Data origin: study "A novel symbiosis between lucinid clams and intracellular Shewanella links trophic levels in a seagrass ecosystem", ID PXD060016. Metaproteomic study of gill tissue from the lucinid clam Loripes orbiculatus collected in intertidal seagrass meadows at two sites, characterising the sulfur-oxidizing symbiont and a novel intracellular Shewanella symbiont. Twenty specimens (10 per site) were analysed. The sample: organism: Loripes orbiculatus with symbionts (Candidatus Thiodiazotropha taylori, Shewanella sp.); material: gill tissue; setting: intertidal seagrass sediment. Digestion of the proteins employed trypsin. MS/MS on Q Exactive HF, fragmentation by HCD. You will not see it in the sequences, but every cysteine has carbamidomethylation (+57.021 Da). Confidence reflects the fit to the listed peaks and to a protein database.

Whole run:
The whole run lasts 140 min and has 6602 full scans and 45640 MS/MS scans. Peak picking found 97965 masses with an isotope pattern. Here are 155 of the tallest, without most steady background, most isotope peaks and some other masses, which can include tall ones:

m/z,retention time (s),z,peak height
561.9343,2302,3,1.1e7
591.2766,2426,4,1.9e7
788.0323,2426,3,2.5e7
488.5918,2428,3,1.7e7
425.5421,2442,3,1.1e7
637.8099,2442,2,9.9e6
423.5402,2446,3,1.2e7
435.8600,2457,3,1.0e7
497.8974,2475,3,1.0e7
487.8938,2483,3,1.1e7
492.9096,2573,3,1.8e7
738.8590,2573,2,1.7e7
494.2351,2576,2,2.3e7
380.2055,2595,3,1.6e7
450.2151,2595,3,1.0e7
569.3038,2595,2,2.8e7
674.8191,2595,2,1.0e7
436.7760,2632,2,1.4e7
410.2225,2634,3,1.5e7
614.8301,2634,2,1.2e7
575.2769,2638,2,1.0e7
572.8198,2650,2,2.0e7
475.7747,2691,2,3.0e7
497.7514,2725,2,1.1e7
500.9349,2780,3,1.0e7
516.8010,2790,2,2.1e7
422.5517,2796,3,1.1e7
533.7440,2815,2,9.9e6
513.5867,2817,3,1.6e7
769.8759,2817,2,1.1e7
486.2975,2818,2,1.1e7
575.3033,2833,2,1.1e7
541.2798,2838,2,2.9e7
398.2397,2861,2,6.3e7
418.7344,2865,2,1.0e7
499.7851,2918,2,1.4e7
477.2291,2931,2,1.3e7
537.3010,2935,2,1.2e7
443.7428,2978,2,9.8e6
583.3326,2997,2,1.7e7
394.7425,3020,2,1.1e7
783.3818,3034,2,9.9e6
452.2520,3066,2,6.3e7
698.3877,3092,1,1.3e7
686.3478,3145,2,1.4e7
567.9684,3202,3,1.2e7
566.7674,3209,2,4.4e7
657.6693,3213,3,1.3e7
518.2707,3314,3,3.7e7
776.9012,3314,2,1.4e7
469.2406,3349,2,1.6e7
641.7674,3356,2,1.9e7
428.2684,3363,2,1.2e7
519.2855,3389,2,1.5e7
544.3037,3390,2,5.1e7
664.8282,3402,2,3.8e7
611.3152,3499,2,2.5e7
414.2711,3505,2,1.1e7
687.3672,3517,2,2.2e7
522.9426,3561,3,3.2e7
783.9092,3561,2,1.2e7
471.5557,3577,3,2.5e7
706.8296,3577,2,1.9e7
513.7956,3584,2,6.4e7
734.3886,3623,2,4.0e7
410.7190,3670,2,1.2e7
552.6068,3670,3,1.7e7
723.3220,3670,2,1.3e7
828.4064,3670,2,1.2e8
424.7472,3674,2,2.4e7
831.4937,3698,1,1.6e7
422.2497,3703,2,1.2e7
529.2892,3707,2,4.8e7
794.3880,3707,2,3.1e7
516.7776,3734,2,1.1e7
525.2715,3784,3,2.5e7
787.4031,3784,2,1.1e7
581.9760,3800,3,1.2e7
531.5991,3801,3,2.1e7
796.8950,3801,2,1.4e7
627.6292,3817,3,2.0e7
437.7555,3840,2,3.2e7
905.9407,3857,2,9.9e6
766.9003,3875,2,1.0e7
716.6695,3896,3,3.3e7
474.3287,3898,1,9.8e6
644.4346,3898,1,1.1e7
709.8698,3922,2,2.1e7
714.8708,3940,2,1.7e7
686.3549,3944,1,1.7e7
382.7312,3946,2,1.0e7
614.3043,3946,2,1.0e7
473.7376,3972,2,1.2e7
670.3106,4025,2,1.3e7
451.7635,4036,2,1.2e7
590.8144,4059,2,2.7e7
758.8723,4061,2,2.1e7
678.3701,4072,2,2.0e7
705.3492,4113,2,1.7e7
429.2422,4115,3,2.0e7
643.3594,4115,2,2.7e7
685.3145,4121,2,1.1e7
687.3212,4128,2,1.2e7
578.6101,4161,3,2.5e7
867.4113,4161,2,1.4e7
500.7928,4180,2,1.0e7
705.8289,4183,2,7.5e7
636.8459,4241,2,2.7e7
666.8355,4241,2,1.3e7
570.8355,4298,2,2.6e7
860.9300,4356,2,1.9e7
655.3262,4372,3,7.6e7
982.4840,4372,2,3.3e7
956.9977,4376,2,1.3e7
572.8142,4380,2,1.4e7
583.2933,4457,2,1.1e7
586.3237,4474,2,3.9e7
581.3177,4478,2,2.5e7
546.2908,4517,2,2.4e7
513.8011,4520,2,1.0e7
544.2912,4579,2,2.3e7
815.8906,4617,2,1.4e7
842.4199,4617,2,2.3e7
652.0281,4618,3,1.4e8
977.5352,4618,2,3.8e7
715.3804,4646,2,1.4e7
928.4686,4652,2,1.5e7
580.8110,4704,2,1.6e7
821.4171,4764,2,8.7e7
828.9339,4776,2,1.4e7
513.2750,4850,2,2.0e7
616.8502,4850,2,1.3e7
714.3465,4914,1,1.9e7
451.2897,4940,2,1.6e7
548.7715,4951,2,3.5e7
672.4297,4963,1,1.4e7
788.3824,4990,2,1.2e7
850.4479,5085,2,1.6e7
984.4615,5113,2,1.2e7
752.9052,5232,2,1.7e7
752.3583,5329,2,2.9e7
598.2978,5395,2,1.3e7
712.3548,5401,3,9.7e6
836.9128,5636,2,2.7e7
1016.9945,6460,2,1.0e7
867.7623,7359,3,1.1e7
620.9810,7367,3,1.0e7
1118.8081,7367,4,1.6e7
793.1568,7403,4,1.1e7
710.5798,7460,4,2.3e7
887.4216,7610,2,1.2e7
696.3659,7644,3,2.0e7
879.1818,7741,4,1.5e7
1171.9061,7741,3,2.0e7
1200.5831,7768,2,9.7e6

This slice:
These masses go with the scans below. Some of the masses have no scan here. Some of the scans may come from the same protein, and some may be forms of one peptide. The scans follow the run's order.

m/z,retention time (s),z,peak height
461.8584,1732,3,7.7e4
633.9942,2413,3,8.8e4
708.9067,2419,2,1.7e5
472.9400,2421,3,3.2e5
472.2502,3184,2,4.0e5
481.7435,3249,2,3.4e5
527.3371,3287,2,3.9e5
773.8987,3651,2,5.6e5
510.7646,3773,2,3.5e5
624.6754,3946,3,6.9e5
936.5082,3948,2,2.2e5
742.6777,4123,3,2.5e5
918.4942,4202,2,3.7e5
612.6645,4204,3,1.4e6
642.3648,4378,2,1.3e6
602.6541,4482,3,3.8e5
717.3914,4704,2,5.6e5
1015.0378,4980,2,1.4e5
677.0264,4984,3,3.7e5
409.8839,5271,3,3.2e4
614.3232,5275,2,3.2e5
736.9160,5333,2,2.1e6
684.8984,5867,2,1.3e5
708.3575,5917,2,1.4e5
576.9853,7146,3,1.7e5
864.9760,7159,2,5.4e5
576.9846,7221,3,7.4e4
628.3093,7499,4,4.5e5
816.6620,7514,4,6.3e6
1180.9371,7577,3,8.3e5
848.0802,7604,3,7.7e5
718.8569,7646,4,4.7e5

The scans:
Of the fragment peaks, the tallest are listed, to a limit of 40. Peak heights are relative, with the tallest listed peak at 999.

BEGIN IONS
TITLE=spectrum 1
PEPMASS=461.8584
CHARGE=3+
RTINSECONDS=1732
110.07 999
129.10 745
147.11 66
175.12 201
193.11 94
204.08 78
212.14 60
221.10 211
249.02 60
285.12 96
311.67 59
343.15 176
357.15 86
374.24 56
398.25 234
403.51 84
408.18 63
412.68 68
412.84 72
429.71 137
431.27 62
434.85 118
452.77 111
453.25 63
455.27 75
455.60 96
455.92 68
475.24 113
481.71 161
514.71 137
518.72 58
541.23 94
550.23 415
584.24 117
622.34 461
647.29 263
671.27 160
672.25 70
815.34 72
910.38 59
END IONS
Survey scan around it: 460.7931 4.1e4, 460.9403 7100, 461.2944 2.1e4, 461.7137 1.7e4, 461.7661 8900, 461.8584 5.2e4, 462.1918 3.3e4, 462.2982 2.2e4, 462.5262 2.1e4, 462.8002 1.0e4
Fragment matches:
110.07	Imm-H
550.23	b(11)^2
221.10	b(2)-64
481.71	y(10)^2
671.27	y(7)
514.71	b(10)^2
584.24	y(6)
285.12	y(2)
541.23	b(11)-18^2
357.15	b(6)^2
Likeliest peptide: M(ox)HHGPHSGGNAHE
Est. probability: 60%
Protein: Cytochrome c7-like domain-containing protein (JAZ07_23830, A0A9E4N8J3, Candidatus Thiodiazotropha), if the peptide is right

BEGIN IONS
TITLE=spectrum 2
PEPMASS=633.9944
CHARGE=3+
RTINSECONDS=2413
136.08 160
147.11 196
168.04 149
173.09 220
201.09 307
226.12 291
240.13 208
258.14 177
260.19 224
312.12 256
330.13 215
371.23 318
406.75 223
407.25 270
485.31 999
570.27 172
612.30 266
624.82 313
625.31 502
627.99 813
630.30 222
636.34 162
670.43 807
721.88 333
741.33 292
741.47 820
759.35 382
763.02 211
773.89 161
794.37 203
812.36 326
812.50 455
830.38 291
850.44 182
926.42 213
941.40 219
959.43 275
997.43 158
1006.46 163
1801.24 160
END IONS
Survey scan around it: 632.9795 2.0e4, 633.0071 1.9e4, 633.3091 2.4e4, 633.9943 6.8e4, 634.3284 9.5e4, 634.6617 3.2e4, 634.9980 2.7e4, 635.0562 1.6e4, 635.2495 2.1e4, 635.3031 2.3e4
Fragment matches:
485.31	y(4)
741.47	y(7)
627.99	precursor-18^3
670.43	y(6)
812.50	y(8)
759.35	b(7)
721.88	y(14)^2
371.23	y(7)^2
201.09	b(2)
741.33	b(7)-18
226.12	int PQ
830.38	b(8)
959.43	b(9)
612.30	b(6)-18
312.12	b(3)-18
260.19	y(2)
406.75	y(8)^2
173.09	a(2)
330.13	b(3)
240.13	int EK-18
147.11	y(1)
850.44	y(16)^2
258.14	int EK
Likeliest peptide: EAEKTAEAEEAAGKPQLK
Est. probability: 99%
Protein: DUF1631 domain-containing protein (JAZ07_09610, A0A9E4N4S7, Candidatus Thiodiazotropha)

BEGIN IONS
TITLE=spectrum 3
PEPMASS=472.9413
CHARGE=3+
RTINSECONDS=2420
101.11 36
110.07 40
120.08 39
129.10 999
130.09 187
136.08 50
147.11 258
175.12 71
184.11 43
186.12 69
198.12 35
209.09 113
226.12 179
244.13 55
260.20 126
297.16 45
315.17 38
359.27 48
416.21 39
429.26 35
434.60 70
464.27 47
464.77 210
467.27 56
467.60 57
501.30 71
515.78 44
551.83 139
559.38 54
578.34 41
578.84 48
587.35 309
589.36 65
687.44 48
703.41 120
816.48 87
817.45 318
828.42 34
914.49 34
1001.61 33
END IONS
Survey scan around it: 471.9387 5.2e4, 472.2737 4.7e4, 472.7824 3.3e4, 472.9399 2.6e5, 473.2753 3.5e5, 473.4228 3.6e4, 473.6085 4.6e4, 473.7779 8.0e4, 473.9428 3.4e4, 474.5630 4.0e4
Fragment matches:
129.10	y(1)-18
587.35	y(11)^2
147.11	y(1)
130.09	y(1)-17
226.12	b(2)-18
551.83	y(10)^2
260.20	y(2)
816.48	y(7)
501.30	y(9)^2
434.60	y(12)^3
186.12	int GK
467.60	precursor-17^3 13C
467.27	precursor-17^3
244.13	b(2)
559.38	y(5)
359.27	y(3)
578.84	y(11)-18^2 13C
687.44	y(6)
297.16	b(3)-18
578.34	y(11)-18^2
416.21	b(4)
315.17	b(3)
101.11	Imm-K
1001.61	y(9)
Likeliest peptide: DKATGKEQSIVIK
Est. probability: 99%
Protein: Chaperone protein DnaK (dnaK, A0A9E4TSI5, Candidatus Thiodiazotropha)

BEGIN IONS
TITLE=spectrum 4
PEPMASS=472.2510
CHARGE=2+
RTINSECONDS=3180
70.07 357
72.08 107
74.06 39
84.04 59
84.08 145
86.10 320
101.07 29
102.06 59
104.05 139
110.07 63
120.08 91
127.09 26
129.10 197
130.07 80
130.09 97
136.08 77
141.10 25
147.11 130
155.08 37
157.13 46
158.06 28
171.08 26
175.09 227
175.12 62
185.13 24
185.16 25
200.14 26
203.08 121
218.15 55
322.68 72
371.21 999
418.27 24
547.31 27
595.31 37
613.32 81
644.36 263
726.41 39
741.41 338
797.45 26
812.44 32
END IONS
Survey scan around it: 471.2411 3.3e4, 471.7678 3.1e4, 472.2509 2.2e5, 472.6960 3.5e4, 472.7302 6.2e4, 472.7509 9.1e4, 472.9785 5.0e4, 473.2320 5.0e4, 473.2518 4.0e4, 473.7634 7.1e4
Fragment matches:
371.21	y(7)^2
70.07	Imm-P
741.41	y(7)
86.10	Imm-L/I
644.36	y(6)
175.09	a(2)
129.10	y(1)-18
84.08	Imm-K-17
104.05	Imm-M
147.11	y(1)
203.08	b(2)
130.09	y(1)-17
322.68	y(6)^2
102.06	Imm-E
84.04	Imm-E-18
218.15	y(2)
595.31	int PPEISA
812.44	y(8)
547.31	y(5)
200.14	y(2)-18
418.27	y(4)
Likeliest peptide: MAPPEISAK
Est. probability: 99%
Protein: Chaperone protein DnaK (dnaK, A0A9E4TSI5, Candidatus Thiodiazotropha)

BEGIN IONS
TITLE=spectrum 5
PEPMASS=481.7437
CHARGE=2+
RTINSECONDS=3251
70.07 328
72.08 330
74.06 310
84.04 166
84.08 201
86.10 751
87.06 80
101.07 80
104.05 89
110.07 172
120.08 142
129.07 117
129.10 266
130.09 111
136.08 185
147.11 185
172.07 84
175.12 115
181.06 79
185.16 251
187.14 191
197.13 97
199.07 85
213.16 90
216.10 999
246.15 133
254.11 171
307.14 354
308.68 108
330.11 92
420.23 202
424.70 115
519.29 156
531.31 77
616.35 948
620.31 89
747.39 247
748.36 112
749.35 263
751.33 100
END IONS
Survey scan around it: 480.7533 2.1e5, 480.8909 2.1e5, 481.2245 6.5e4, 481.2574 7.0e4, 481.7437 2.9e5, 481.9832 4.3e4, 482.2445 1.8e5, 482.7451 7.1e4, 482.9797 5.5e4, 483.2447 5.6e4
Fragment matches:
216.10	b(2)
616.35	y(5)
86.10	Imm-L/I
307.14	y(2)
72.08	Imm-V
70.07	Imm-P
74.06	a(1)
129.10	y(1)-18
185.16	int VI-28
747.39	y(6)
420.23	y(3)
84.08	Imm-K-17
147.11	y(1)
130.09	y(1)-17
308.68	y(5)^2
197.13	int PV
330.11	b(3)-17
213.16	int VI
104.05	Imm-M
199.07	b(2)-17
87.06	Imm-N
Likeliest peptide: TNMPVICK
Est. probability: 99%
Protein: Aminotransferase (D7032_10940, A0A7T8EC89, Shewanella algae)

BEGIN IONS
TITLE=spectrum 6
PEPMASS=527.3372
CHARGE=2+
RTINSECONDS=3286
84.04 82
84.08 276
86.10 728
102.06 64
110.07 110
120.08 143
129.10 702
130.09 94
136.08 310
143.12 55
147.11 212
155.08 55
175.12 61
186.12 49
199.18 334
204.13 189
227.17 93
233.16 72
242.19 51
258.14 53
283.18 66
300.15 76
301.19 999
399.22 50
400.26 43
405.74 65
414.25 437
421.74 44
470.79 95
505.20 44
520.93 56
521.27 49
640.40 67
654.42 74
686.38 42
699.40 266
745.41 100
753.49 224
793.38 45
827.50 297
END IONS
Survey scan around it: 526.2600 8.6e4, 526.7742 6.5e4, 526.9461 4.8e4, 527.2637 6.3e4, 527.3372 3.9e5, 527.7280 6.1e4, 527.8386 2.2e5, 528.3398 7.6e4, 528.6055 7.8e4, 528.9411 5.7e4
Fragment matches:
301.19	y(3)
86.10	Imm-L/I
129.10	y(1)-18
414.25	y(8)^2
199.18	a(2)
827.50	y(8)
84.08	Imm-K-17
699.40	y(7)
753.49	b(7)
147.11	y(1)
204.13	y(2)
470.79	y(9)^2
130.09	y(1)-17
227.17	b(2)
84.04	Imm-E-18
300.15	int GEL
654.42	b(6)
283.18	y(3)-18
405.74	y(8)-17^2
102.06	Imm-E
155.08	int PG
242.19	int LK
399.22	int GELV
186.12	y(2)-18
400.26	y(4)
Likeliest peptide: LLKGELVPGK
Est. probability: 99%

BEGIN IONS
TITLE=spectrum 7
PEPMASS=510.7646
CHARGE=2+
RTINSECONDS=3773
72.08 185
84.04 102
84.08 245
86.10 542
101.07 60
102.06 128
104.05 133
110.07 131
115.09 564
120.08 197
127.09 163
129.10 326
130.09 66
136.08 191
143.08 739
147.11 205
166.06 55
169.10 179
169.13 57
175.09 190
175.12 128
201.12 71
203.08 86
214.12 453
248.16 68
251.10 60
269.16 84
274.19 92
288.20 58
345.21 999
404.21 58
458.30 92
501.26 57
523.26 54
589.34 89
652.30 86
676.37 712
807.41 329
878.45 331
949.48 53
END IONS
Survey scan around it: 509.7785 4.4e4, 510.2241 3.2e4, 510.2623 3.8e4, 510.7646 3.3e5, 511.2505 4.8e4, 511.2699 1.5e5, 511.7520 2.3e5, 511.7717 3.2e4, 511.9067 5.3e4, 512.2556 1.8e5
Fragment matches:
345.21	y(3)
143.08	b(2)
676.37	y(6)
115.09	a(2)
86.10	Imm-L/I
214.12	b(3)
878.45	y(8)
807.41	y(7)
129.10	y(1)-18
84.08	Imm-K-17
147.11	y(1)
175.09	int AM-28
104.05	Imm-M
458.30	y(4)
589.34	y(5)
203.08	int AM
248.16	y(2)
130.09	y(1)-17
404.21	y(7)^2
949.48	y(9)
Likeliest peptide: AAAMSMIPTK
Est. probability: 99%

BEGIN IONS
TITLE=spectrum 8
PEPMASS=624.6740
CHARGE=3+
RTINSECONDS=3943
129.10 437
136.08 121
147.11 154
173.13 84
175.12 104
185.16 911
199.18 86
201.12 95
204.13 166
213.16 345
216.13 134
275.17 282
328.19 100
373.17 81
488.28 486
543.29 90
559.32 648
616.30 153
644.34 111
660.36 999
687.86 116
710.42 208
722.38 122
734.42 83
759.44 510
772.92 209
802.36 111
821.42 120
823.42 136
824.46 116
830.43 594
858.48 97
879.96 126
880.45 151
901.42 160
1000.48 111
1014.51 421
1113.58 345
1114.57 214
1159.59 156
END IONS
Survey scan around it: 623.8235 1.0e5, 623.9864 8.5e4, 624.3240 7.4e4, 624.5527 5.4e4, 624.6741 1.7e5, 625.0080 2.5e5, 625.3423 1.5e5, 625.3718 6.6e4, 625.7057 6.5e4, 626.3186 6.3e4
Fragment matches:
660.36	y(8)
185.16	a(2)
559.32	y(7)
830.43	y(18)^2
759.44	y(9)
488.28	y(6)
129.10	y(1)-18
1014.51	b(10)
213.16	b(2)
1113.58	b(11)
275.17	y(3)
772.92	y(17)^2
204.13	y(2)
1159.59	y(13)
147.11	y(1)
216.13	y(5)^2
879.96	y(19)^2
821.42	y(18)-18^2
687.86	y(15)^2
644.34	y(14)^2
328.19	b(3)
201.12	int LS
173.13	int LS-28
373.17	int DGLS
Likeliest peptide: LVDGLSKGDEVVTAGGVAGK
Est. probability: 99%
Protein: Sec translocon accessory complex subunit YajC (yajC, A0A9E4N454, Candidatus Thiodiazotropha)

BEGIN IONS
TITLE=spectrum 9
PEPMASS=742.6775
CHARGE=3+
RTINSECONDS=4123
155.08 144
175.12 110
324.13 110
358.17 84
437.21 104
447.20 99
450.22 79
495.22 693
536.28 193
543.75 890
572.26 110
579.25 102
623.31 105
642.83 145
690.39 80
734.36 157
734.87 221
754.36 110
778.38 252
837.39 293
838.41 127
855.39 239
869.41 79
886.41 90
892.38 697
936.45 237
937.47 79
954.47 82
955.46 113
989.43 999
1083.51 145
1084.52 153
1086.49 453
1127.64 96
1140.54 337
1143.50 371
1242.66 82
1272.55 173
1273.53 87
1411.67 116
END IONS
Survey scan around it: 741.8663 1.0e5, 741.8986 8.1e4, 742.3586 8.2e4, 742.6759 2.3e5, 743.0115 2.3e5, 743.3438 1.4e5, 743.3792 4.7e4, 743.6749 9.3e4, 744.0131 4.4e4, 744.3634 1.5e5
Fragment matches: no assignments
Likeliest peptide: none found

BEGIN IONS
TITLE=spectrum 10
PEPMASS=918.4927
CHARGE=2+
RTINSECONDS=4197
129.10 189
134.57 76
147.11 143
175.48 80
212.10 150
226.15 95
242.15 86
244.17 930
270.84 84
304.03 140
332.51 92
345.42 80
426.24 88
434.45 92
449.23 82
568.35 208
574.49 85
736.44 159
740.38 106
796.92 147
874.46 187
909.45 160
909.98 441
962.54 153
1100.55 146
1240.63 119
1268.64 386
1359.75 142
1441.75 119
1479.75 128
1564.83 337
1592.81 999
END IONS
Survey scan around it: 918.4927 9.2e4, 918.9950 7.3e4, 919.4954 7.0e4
Fragment matches:
1592.81	b(15)
244.17	y(2)
909.98	precursor-17^2
1268.64	b(12)
1564.83	a(15)
568.35	y(5)
129.10	y(1)-18
874.46	b(8)
736.44	y(7)
962.54	y(9)
212.10	int PN
796.92	b(15)^2
1100.55	b(10)
147.11	y(1)
1359.75	y(12)
1479.75	b(14)
740.38	b(14)^2
226.15	y(2)-18
242.15	int QL
Likeliest peptide: NSGFAQLRPEPAPNLPK
Est. probability: 90%
Protein: Cytochrome c7-like domain-containing protein (JAZ07_23830, A0A9E4N8J3, Candidatus Thiodiazotropha)

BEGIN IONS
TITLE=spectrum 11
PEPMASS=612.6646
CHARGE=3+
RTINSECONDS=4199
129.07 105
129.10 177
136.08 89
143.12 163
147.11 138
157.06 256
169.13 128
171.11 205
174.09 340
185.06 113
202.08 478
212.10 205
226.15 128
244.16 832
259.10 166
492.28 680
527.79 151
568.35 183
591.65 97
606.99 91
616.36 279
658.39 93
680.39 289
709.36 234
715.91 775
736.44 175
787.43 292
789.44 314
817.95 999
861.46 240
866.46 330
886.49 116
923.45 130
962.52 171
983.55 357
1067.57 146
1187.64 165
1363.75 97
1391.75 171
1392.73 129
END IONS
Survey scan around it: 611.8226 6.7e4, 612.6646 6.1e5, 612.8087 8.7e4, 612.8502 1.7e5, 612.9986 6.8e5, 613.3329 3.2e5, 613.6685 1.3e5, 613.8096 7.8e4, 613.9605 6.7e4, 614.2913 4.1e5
Same neutral mass as scan 10, in a different charge state and at about the same time. Shared peaks include that scan's y(1), y(2), y(5), y(7) and y(9).
Fragment matches:
817.95	y(15)^2
244.16	y(2)
715.91	y(13)^2
202.08	b(2)
174.09	a(2)
789.44	y(14)^2
680.39	y(12)^2
616.36	y(11)^2
861.46	y(16)^2
212.10	int PN
568.35	y(5)
129.10	y(1)-18
736.44	y(7)
962.52	y(9)
259.10	b(3)
147.11	y(1)
226.15	y(2)-18
185.06	b(2)-17
606.99	precursor-17^3
Likeliest peptide: NSGFAQLRPEPAPNLPK
Est. probability: 99%
Protein: Cytochrome c7-like domain-containing protein (JAZ07_23830, A0A9E4N8J3, Candidatus Thiodiazotropha)

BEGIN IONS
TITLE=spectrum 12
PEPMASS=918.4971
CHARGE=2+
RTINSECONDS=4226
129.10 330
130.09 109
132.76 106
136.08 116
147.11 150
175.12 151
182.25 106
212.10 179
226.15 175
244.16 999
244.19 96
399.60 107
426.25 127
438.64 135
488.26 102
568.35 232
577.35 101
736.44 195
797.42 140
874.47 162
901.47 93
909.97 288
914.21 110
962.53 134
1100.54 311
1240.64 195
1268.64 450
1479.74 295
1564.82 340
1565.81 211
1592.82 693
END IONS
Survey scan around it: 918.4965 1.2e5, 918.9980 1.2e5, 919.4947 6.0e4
Same neutral mass as scan 11, in a different charge state and at about the same time. Shared peaks include scan 11's y(1), y(2), y(5), y(7) and y(9).
Fragment matches:
244.16	y(2)
1592.82	b(15)
1268.64	b(12)
1564.82	a(15)
129.10	y(1)-18
1100.54	b(10)
1479.74	b(14)
909.97	precursor-17^2
568.35	y(5)
1240.64	a(12)
736.44	y(7)
212.10	int PN
226.15	y(2)-18
874.47	b(8)
147.11	y(1)
962.53	y(9)
130.09	y(1)-17
Likeliest peptide: NSGFAQLRPEPAPNLPK
Est. probability: 90%
Protein: Cytochrome c7-like domain-containing protein (JAZ07_23830, A0A9E4N8J3, Candidatus Thiodiazotropha)

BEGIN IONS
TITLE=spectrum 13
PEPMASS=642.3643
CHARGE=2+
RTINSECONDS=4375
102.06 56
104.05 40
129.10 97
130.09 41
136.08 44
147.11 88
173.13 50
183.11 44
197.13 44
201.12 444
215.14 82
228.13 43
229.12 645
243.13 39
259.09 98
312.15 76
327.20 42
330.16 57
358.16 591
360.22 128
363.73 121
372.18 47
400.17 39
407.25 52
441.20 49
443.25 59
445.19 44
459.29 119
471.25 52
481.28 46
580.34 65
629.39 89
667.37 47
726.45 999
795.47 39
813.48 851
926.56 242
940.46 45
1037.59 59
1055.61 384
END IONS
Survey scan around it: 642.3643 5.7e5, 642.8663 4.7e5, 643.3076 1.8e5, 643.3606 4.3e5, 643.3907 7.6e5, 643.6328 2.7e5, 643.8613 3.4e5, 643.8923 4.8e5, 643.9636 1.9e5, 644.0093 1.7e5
Fragment matches:
726.45	y(7)
813.48	y(8)
229.12	b(2)
358.16	b(3)
201.12	a(2)
1055.61	y(10)
926.56	y(9)
360.22	y(3)
363.73	y(7)^2
459.29	y(4)
259.09	int EE
129.10	y(1)-18
629.39	y(6)
147.11	y(1)
215.14	int EI-28
580.34	int PGLVNV
1037.59	y(10)-18
443.25	a(4)
330.16	a(3)
102.06	Imm-E
407.25	y(8)^2
471.25	b(4)
372.18	int EEI
481.28	int PGLVN
327.20	int LVN
130.09	y(1)-17
795.47	y(8)-18
243.13	int EI
Likeliest peptide: VEEISPGLVNVK
Est. probability: 99%
Protein: Cytochrome c7-like domain-containing protein (JAZ07_23830, A0A9E4N8J3, Candidatus Thiodiazotropha)

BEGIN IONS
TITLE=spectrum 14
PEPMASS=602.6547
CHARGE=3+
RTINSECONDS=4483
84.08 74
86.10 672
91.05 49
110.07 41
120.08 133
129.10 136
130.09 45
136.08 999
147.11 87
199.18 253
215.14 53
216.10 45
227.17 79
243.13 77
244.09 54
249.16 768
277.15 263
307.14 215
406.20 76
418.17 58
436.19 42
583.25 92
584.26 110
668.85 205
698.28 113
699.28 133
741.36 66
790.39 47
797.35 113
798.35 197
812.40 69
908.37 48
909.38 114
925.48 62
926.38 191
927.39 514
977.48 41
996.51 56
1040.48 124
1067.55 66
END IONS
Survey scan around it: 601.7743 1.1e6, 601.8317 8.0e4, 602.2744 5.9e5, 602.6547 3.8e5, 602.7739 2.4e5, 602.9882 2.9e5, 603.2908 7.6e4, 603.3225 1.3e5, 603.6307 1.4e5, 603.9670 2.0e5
Fragment matches:
136.08	Imm-Y
86.10	Imm-L/I
199.18	a(2)
668.85	y(13)^2
129.10	y(1)-18
147.11	y(1)
227.17	b(2)
84.08	Imm-K-17
812.40	y(7)
741.36	y(6)
1067.55	y(10)
925.48	y(8)
996.51	y(9)
244.09	int NE
790.39	y(15)^2
216.10	int NE-28
130.09	y(1)-17
Likeliest peptide: IINEPTAAALAYGMDKK
Est. probability: 99%
Protein: Chaperone protein DnaK (dnaK, A0A9E4TSI5, Candidatus Thiodiazotropha)

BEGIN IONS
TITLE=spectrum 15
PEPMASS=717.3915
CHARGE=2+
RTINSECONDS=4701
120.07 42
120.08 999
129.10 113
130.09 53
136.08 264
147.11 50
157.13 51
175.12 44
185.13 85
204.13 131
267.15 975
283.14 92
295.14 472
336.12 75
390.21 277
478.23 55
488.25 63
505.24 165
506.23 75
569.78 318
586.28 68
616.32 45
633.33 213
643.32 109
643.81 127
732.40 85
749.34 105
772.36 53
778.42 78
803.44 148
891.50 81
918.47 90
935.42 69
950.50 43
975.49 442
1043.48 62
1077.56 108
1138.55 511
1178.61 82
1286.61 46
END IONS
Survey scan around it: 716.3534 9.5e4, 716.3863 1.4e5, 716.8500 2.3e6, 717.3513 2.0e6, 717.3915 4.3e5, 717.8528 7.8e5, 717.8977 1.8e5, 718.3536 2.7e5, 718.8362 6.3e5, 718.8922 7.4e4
Fragment matches:
136.08	Imm-Y
1077.56	y(9)
185.13	b(2)
1178.61	y(10)
891.50	y(7)
778.42	y(6)
157.13	a(2)
616.32	y(11)-18^2
175.12	y(1)
Likeliest peptide: LAATGEINNYLVR
Est. probability: 90%
Protein: Cytochrome C (JAZ07_03745, A0A9E4N291, Candidatus Thiodiazotropha)

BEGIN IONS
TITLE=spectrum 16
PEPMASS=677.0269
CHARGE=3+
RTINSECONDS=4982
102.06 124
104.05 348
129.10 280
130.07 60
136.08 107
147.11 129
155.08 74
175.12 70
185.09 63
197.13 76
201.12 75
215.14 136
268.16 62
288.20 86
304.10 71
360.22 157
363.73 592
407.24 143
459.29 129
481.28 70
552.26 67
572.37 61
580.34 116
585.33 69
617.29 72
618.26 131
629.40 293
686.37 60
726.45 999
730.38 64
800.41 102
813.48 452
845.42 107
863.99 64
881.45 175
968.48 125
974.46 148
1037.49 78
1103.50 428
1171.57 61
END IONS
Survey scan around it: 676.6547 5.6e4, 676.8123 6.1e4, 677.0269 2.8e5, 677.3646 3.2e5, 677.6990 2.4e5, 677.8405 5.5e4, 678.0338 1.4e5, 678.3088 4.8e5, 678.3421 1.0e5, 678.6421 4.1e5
Compared with scan 13, the neutral mass is about 745.34 Da heavier. Recurring here: scan 13's y(1), y(3), y(4), y(6), y(7), y(7)^2, y(8) and y(8)^2. Shifted by that mass: scan 13's b(2) to 974.46 (b(9) here), b(3) to 1103.50 (b(10) here).
Fragment matches:
726.45	y(7)
363.73	y(7)^2
813.48	y(8)
1103.50	b(10)
104.05	Imm-M
629.40	y(6)
129.10	y(1)-18
360.22	y(3)
974.46	b(9)
407.24	y(8)^2
618.26	b(6)
147.11	y(1)
459.29	y(4)
102.06	Imm-E
580.34	int PGLVNV
845.42	b(8)
201.12	int IS
155.08	int PG
304.10	b(3)
481.28	int PGLVN
552.26	b(10)^2
185.09	int SP
268.16	int PGL
572.37	y(5)
Likeliest peptide: DGMSQVKVEEISPGLVNVK
Est. probability: 99%
Protein: Cytochrome c7-like domain-containing protein (JAZ07_23830, A0A9E4N8J3, Candidatus Thiodiazotropha)

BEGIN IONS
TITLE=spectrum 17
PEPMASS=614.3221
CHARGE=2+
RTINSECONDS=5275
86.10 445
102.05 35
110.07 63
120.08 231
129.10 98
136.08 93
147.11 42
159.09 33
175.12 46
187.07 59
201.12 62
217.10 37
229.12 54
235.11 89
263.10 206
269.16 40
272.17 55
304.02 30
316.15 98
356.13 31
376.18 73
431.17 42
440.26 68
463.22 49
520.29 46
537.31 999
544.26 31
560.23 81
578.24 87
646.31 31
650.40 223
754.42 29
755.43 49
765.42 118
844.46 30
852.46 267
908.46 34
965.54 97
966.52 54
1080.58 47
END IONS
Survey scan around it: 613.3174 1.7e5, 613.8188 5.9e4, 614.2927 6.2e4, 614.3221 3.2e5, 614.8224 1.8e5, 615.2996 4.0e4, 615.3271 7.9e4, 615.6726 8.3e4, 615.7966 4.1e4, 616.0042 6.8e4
Fragment matches:
537.31	y(5)
86.10	Imm-L/I
852.46	y(8)
120.08	Imm-F
650.40	y(6)
263.10	b(2)
765.42	y(7)
316.15	int DLS
965.54	y(9)
235.11	a(2)
578.24	b(5)
560.23	b(5)-18
376.18	b(3)
440.26	y(4)
201.12	int LS
272.17	y(2)
229.12	int DL
463.22	b(4)
1080.58	y(10)
175.12	y(1)
520.29	y(5)-17
431.17	int DLSD
269.16	y(5)^2
Likeliest peptide: FDLSDIPPAPR
Est. probability: 99%
Protein: Chaperone protein DnaK (dnaK, A0A9E4TSI5, Candidatus Thiodiazotropha)

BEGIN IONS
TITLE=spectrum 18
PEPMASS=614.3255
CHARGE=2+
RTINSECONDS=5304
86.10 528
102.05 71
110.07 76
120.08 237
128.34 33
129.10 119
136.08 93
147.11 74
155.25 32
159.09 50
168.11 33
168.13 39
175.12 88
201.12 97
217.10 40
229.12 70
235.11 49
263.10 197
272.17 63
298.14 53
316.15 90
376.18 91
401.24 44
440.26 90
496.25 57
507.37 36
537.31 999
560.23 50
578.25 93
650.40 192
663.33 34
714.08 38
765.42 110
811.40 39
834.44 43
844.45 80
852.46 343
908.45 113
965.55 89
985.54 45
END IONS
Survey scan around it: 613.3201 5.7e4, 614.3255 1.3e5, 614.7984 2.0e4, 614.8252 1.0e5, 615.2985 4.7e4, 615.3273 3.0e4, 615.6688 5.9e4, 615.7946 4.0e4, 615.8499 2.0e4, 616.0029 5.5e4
The same precursor as scan 17 and at about the same time. The peaks in common include scan 17's y(1), y(2), y(4), y(5), y(6), y(7), y(8) and y(9).
Fragment matches:
537.31	y(5)
86.10	Imm-L/I
852.46	y(8)
120.08	Imm-F
263.10	b(2)
650.40	y(6)
765.42	y(7)
201.12	int LS
578.25	b(5)
376.18	b(3)
316.15	int DLS
440.26	y(4)
965.55	y(9)
175.12	y(1)
229.12	int DL
272.17	y(2)
298.14	int DLS-18
560.23	b(5)-18
235.11	a(2)
834.44	y(8)-18
Likeliest peptide: FDLSDIPPAPR
Est. probability: 99%
Protein: Chaperone protein DnaK (dnaK, A0A9E4TSI5, Candidatus Thiodiazotropha)

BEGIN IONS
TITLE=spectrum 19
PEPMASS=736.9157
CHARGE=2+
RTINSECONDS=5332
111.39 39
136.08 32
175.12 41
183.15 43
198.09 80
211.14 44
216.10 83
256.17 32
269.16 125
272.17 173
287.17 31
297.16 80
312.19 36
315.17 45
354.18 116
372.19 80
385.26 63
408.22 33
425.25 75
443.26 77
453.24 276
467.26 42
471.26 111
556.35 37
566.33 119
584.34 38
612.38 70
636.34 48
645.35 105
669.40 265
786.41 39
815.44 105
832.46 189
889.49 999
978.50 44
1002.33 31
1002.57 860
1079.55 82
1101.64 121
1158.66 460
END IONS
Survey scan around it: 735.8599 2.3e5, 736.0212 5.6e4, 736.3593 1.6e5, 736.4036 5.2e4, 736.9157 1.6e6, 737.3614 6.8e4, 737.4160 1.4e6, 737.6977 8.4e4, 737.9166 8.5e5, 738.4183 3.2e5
Fragment matches:
889.49	y(9)
1002.57	y(10)
1158.66	y(12)
453.24	b(6)-18
669.40	y(7)
832.46	y(8)
272.17	y(2)
1101.64	y(11)
566.33	b(7)-18
354.18	b(5)-18
471.26	b(6)
815.44	y(8)-17
216.10	b(3)
198.09	b(3)-18
297.16	b(4)-18
372.19	b(5)
443.26	a(6)
612.38	y(6)
385.26	y(3)
315.17	b(4)
211.14	int IP
183.15	int IP-28
175.12	y(1)
786.41	b(9)-18
584.34	b(7)
556.35	a(7)
408.22	y(8)-17^2
256.17	int VGV
136.08	Imm-Y
287.17	a(4)
Likeliest peptide: GGTVGVIGYGGGIIPR
Est. probability: 50%
Other contenders: GGTVGVLGYGGGIIPR [50%]
Protein: Dissimilatory-type sulfite reductase subunit alpha (dsrA, A0A944MBN9, Candidatus Thiodiazotropha)

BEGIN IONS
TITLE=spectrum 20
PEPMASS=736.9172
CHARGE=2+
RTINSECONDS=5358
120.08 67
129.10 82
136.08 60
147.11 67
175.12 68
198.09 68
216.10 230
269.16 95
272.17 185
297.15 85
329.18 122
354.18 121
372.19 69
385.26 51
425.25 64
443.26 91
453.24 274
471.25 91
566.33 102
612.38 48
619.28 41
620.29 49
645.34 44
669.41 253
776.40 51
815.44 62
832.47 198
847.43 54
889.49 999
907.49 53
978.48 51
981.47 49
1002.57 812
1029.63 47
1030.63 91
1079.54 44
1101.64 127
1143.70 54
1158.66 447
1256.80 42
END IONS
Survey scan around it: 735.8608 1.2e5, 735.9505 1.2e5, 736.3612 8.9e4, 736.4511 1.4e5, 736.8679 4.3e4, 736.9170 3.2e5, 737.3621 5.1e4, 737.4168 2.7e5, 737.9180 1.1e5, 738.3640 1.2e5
Fragment matches:
889.49	y(9)
1002.57	y(10)
1158.66	y(12)
453.24	b(6)-18
669.41	y(7)
216.10	b(3)
832.47	y(8)
272.17	y(2)
1101.64	y(11)
354.18	b(5)-18
566.33	b(7)-18
471.25	b(6)
443.26	a(6)
297.15	b(4)-18
372.19	b(5)
175.12	y(1)
198.09	b(3)-18
815.44	y(8)-17
136.08	Imm-Y
385.26	y(3)
612.38	y(6)
Likeliest peptide: GGTVGVIGYGGGIIPR
Est. probability: 50%
Other contenders: GGTVGVLGYGGGIIPR [50%]
Protein: Dissimilatory-type sulfite reductase subunit alpha (dsrA, A0A944MBN9, Candidatus Thiodiazotropha)

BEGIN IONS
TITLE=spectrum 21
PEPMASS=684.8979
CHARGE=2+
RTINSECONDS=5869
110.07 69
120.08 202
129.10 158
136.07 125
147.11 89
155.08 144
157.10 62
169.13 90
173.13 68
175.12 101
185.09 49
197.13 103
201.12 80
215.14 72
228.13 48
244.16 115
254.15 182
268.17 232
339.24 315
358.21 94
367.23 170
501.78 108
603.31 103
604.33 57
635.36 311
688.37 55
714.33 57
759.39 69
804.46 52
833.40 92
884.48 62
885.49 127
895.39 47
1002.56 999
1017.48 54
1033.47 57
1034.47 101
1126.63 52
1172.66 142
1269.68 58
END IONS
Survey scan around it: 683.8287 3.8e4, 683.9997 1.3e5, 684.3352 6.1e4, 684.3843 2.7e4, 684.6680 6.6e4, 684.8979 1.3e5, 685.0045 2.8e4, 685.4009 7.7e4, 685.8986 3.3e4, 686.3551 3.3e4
Fragment matches:
1002.56	y(9)
339.24	a(4)
635.36	y(12)^2
268.17	int PGL
120.08	Imm-F
254.15	b(3)
367.23	b(4)
129.10	y(1)-18
155.08	int PG
1172.66	y(11)
244.16	y(2)
501.78	y(9)^2
197.13	b(2)
358.21	y(3)
169.13	a(2)
147.11	y(1)
804.46	y(7)
Likeliest peptide: VPGLPTSFLVNPK
Est. probability: 99%
Protein: TlpA family protein disulfide reductase (JAZ07_03300, A0A9E4K909, Candidatus Thiodiazotropha)

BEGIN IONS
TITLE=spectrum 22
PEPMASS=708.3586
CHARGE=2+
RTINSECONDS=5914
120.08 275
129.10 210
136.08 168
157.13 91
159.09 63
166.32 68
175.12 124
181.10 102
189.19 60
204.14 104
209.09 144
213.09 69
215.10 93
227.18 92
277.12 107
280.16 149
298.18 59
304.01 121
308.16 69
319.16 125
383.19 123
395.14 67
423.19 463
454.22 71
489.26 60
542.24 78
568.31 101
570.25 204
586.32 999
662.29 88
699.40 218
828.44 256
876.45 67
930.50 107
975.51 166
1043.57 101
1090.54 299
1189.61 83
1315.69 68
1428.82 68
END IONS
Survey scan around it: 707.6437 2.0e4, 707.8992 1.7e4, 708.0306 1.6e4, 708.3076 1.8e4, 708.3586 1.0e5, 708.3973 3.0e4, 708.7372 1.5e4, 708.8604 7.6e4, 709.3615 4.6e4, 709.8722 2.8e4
Fragment matches:
586.32	y(6)
423.19	b(4)-18
1090.54	y(10)
120.08	Imm-F
828.44	y(8)
699.40	y(7)
129.10	y(1)-18
570.25	b(5)-18
975.51	y(9)
209.09	b(2)-18
319.16	y(3)
383.19	int PGLD
277.12	int FE
204.14	y(2)
568.31	y(6)-18
215.10	int VD
1189.61	y(11)
308.16	b(3)-18
489.26	y(5)
298.18	a(3)
Likeliest peptide: EPVDFELPGLDGK
Est. probability: 99%
Protein: TlpA family protein disulfide reductase (JAZ07_03300, A0A9E4K909, Candidatus Thiodiazotropha)

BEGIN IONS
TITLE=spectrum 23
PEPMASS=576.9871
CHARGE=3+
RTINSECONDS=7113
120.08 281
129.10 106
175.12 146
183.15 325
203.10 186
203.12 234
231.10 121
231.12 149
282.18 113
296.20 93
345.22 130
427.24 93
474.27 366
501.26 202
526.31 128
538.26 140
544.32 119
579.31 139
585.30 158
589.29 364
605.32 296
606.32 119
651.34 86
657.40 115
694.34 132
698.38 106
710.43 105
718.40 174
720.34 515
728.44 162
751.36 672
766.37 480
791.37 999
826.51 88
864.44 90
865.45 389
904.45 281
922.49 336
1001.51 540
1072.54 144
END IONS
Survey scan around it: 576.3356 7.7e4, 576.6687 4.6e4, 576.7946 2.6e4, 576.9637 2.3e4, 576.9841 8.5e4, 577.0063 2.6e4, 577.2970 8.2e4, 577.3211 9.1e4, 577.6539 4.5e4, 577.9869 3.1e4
Fragment matches:
791.37	y(7)
1001.51	y(9)
720.34	y(6)
474.27	y(4)
589.29	y(5)
904.45	y(8)
203.12	a(2)
501.26	y(9)^2
728.44	b(7)
231.12	b(2)
175.12	y(1)
1072.54	y(10)
345.22	y(3)
526.31	b(5)-18
544.32	b(5)
657.40	b(6)
282.18	int IAP
710.43	b(7)-18
Likeliest peptide: MVVTLIAPIAMDEGLR
Est. probability: 99%

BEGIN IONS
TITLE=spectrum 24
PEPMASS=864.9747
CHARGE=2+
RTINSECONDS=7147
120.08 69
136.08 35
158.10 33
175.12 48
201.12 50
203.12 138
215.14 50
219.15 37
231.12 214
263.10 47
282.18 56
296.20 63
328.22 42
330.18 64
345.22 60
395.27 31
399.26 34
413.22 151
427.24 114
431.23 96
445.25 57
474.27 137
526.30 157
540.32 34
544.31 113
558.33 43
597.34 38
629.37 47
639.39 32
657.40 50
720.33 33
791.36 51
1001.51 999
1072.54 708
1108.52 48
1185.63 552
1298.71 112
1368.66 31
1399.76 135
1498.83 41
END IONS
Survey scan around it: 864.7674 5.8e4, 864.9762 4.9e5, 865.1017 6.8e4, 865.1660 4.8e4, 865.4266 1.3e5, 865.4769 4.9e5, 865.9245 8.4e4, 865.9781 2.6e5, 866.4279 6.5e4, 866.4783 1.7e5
Same neutral mass as scan 23, at another charge. The peaks in common include scan 23's b(6), y(1), y(3), y(4), y(6), y(7), y(9) and y(10).
Fragment matches:
1001.51	y(9)
1072.54	y(10)
1185.63	y(11)
231.12	b(2)
526.30	b(5)-18
413.22	b(4)-18
203.12	a(2)
474.27	y(4)
1399.76	y(13)
544.31	b(5)
1298.71	y(12)
431.23	b(4)
330.18	b(3)
345.22	y(3)
282.18	int IAP
791.36	y(7)
657.40	b(6)
215.14	int TL
201.12	int VT
175.12	y(1)
328.22	int TLI
1498.83	y(14)
399.26	int TLIA
720.33	y(6)
639.39	b(6)-18
395.27	int LIAP
Likeliest peptide: MVVTLIAPIAMDEGLR
Est. probability: 99%

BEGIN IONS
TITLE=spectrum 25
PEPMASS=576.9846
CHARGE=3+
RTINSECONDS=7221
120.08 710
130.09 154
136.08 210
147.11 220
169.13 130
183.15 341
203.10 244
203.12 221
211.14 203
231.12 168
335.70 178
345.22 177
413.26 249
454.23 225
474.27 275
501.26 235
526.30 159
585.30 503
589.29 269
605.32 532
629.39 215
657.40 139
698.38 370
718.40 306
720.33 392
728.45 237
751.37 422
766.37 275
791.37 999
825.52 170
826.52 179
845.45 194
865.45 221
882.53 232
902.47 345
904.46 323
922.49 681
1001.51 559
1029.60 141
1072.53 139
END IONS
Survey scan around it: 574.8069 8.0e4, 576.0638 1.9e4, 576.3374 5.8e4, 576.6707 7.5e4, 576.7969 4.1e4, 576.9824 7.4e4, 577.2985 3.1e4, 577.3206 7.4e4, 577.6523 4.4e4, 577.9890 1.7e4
The same neutral mass as scan 24, in a different charge state. Recurring here: scan 24's b(2), b(6), y(3), y(4), y(6), y(7), y(9) and y(10).
Fragment matches:
791.37	y(7)
1001.51	y(9)
720.33	y(6)
904.46	y(8)
474.27	y(4)
589.29	y(5)
728.45	b(7)
501.26	y(9)^2
203.12	a(2)
345.22	y(3)
231.12	b(2)
526.30	b(5)-18
1072.53	y(10)
657.40	b(6)
Likeliest peptide: MVVTLIAPIAMDEGLR
Est. probability: 99%

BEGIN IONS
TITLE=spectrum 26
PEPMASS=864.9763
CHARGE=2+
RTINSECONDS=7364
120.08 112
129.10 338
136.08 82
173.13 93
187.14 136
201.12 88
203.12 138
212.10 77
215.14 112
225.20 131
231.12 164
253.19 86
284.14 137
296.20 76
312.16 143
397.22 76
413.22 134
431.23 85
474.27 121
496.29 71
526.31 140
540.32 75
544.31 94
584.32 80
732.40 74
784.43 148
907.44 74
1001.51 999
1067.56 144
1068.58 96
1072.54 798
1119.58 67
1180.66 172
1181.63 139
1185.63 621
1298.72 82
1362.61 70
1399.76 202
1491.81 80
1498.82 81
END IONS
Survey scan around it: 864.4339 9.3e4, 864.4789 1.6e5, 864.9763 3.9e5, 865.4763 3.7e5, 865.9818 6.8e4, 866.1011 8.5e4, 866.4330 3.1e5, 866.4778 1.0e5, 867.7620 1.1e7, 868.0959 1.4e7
The same neutral mass as scan 23, at another charge, but 4 min later. The peaks in common include scan 23's b(2), b(5), y(4), y(9) and y(10).
Fragment matches:
1001.51	y(9)
1072.54	y(10)
1185.63	y(11)
1399.76	y(13)
231.12	b(2)
526.31	b(5)-18
203.12	a(2)
187.14	int TL-28
413.22	b(4)-18
474.27	y(4)
215.14	int TL
544.31	b(5)
173.13	int VT-28
201.12	int VT
431.23	b(4)
1298.72	y(12)
1498.82	y(14)
Likeliest peptide: MVVTLIAPIAMDEGLR
Est. probability: 90%

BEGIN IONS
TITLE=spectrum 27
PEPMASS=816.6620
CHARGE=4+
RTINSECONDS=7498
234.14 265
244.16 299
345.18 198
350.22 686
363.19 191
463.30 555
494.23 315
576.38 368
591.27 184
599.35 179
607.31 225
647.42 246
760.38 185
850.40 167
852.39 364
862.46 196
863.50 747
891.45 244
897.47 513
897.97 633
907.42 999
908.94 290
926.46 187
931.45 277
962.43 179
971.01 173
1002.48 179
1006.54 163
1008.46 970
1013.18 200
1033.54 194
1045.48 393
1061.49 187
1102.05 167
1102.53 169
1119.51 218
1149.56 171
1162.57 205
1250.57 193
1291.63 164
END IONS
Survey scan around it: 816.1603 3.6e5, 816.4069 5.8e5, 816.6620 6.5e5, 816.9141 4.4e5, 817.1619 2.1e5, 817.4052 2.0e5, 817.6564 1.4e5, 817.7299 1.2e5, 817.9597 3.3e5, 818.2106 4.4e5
Fragment matches: no assignments
Likeliest peptide: unidentified
Several fragments fit a peptide of similar m/z: VLHIIATDPGSVKDFEAFANQTGNELMESK, charge 4, m/z 816.16; its peaks: y(2) 234.14, b(3) 350.22, y(3) 363.19, b(4) 463.30, y(4) 494.23, b(5) 576.38, y(5) 607.31, b(6) 647.42, y(7) 850.40, b(8) 863.50, y(8) 907.42, y(9) 1008.46, y(11) 1250.57

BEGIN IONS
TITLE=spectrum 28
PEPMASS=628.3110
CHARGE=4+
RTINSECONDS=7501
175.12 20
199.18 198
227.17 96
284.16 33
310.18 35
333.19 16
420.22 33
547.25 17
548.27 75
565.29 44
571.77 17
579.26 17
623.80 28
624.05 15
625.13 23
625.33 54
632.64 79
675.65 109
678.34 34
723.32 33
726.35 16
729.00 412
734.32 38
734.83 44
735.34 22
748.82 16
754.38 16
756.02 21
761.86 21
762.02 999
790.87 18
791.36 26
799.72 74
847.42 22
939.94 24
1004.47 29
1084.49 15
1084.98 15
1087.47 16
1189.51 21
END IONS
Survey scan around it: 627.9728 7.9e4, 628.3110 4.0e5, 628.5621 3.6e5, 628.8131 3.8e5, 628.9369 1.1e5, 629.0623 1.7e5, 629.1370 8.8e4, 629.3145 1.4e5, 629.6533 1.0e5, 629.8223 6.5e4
Fragment matches: no assignments
Likeliest peptide: unassigned

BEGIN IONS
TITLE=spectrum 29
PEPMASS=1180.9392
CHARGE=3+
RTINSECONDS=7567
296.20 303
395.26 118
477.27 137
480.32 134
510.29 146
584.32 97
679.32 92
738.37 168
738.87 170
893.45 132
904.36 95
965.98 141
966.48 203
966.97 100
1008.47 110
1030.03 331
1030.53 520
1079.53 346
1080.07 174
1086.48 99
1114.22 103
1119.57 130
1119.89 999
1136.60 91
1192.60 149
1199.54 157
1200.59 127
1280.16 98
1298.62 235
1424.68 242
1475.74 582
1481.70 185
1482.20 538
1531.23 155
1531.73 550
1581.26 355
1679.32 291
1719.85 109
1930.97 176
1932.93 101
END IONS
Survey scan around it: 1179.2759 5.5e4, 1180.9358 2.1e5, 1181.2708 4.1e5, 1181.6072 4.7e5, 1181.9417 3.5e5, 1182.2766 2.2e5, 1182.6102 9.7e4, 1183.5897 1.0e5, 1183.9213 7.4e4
Fragment matches: no assignments
Likeliest peptide: no peptide assigned

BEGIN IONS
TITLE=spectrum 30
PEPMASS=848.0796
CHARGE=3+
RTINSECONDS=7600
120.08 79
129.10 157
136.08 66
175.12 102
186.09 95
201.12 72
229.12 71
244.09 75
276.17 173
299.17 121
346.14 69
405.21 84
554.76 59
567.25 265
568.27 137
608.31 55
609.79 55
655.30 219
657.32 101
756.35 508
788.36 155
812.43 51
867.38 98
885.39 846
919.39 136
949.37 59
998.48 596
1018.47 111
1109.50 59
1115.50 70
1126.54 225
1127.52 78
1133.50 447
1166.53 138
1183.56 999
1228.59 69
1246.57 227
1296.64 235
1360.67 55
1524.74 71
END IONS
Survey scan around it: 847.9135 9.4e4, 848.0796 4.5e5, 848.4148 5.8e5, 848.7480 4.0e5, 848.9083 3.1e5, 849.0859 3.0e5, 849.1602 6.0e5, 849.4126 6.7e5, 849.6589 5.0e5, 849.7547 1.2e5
Fragment matches:
1183.56	y(10)
885.39	y(7)
998.48	y(8)
756.35	y(6)
1133.50	b(10)
567.25	b(10)^2
1296.64	y(11)
1246.57	b(11)
1126.54	y(9)
655.30	y(5)
276.17	y(2)
788.36	b(7)
1166.53	y(10)-17
568.27	y(4)
919.39	b(8)
299.17	int LGQ
1018.47	b(9)
175.12	y(1)
657.32	b(6)
867.38	y(7)-18
186.09	int GQ
405.21	y(3)
201.12	int DL-28
229.12	int DL
1524.74	y(13)
1115.50	y(19)^2
346.14	int MVD
136.08	Imm-Y
554.76	y(9)-18^2
1109.50	y(9)-17
Likeliest peptide: LAKDNDMMVDLLGQLETSYETR
Est. probability: 99%
Protein: Dissimilatory-type sulfite reductase subunit alpha (dsrA, A0A944MBN9, Candidatus Thiodiazotropha)

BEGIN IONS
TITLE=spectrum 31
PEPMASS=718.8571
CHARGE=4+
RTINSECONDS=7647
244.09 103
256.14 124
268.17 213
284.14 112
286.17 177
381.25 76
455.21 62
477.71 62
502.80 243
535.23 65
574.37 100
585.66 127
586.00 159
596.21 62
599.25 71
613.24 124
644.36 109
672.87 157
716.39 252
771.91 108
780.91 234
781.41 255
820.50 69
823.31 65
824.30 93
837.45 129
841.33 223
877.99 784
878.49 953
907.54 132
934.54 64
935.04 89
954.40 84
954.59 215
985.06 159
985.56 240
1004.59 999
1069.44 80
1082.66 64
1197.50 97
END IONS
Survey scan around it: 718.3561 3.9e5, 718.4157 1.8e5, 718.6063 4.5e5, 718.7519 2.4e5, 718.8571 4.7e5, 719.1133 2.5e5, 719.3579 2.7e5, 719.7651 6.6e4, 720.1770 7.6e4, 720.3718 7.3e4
Fragment matches:
1004.59	y(9)
781.41	y(14)^2 13C
716.39	y(13)^2
502.80	y(9)^2
780.91	y(14)^2
841.33	b(7)
672.87	y(12)^2
907.54	y(8)
837.45	y(15)^2
256.14	int PW-28
613.24	b(5)
284.14	int PW
644.36	y(11)^2
771.91	y(14)-18^2
244.09	int DQ
574.37	y(5)
1197.50	b(10)
824.30	b(7)-17
1069.44	b(9)
599.25	b(10)^2
820.50	y(7)
535.23	b(9)^2
596.21	b(5)-17
477.71	b(8)^2
Likeliest peptide: QMHDTPMLDQLESGPWPSFVTGLKR isolated at M+2
Est. probability: 99%
Protein: Dissimilatory-type sulfite reductase subunit alpha (dsrA, A0A944MBN9, Candidatus Thiodiazotropha)

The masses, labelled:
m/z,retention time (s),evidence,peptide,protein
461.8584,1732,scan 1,M(ox)HHGPHSGGNAHE (uncertain),"Cytochrome c7-like domain-containing protein (A0A9E4N8J3), if the peptide is right"
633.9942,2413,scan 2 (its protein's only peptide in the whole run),EAEKTAEAEEAAGKPQLK,DUF1631 domain-containing protein (A0A9E4N4S7) (rests on one peptide)
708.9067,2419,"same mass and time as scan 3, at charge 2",DKATGKEQSIVIK,dnaK
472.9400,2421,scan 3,DKATGKEQSIVIK,dnaK
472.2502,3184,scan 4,MAPPEISAK,dnaK
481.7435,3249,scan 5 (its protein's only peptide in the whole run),TNMPVICK,Aminotransferase (A0A7T8EC89) (rests on one peptide)
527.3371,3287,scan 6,LLKGELVPGK,-
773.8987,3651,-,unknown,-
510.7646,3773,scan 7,AAAMSMIPTK,-
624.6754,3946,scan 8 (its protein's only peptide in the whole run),LVDGLSKGDEVVTAGGVAGK,yajC (rests on one peptide)
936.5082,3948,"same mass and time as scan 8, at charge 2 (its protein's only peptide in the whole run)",LVDGLSKGDEVVTAGGVAGK,yajC (rests on one peptide)
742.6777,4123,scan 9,unknown,-
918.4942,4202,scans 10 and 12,NSGFAQLRPEPAPNLPK,Cytochrome c7-like domain-containing protein (A0A9E4N8J3)
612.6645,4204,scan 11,NSGFAQLRPEPAPNLPK,Cytochrome c7-like domain-containing protein (A0A9E4N8J3)
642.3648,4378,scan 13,VEEISPGLVNVK,Cytochrome c7-like domain-containing protein (A0A9E4N8J3)
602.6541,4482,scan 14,IINEPTAAALAYGMDKK,dnaK
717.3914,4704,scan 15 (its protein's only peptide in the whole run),LAATGEINNYLVR,Cytochrome C (A0A9E4N291) (rests on one peptide)
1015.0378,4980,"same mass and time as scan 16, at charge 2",DGMSQVKVEEISPGLVNVK,Cytochrome c7-like domain-containing protein (A0A9E4N8J3)
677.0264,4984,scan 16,DGMSQVKVEEISPGLVNVK,Cytochrome c7-like domain-containing protein (A0A9E4N8J3)
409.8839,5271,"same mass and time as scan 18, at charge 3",FDLSDIPPAPR,dnaK
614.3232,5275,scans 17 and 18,FDLSDIPPAPR,dnaK
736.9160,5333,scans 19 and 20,GGTVGVIGYGGGIIPR (I or L uncertain),dsrA
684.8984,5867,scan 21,VPGLPTSFLVNPK,TlpA family protein disulfide reductase (A0A9E4K909)
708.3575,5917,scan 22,EPVDFELPGLDGK,TlpA family protein disulfide reductase (A0A9E4K909)
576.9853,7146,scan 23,MVVTLIAPIAMDEGLR,-
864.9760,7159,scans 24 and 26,MVVTLIAPIAMDEGLR,-
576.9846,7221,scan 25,MVVTLIAPIAMDEGLR,-
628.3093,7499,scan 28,unknown,-
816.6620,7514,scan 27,unknown,-
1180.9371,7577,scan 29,unknown,-
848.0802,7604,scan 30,LAKDNDMMVDLLGQLETSYETR,dsrA
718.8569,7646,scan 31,QMHDTPMLDQLESGPWPSFVTGLKR isolated at M+2,dsrA

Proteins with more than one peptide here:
- Scans 3, 4, 14, 17 and 18: 4 peptides of Chaperone protein DnaK (dnaK, A0A9E4TSI5, Candidatus Thiodiazotropha). These scans cover residues 110-118, 168-184, 457-467 and 490-502 of its 647 residues.
- Scans 10, 11, 12, 13 and 16: 3 peptides of Cytochrome c7-like domain-containing protein (JAZ07_23830, A0A9E4N8J3, Candidatus Thiodiazotropha). These scans cover residues 40-58 and 232-248 of its 270 residues. Scan 1 may belong here too.
- Scans 19, 20, 30 and 31: 3 peptides of Dissimilatory-type sulfite reductase subunit alpha (dsrA, A0A944MBN9, Candidatus Thiodiazotropha). These scans cover residues 4-50 and 56-71 of its 413 residues.
- Scans 21 and 22: 2 peptides of TlpA family protein disulfide reductase (JAZ07_03300, A0A9E4K909, Candidatus Thiodiazotropha). These scans cover residues 26-38 and 123-135 of its 160 residues.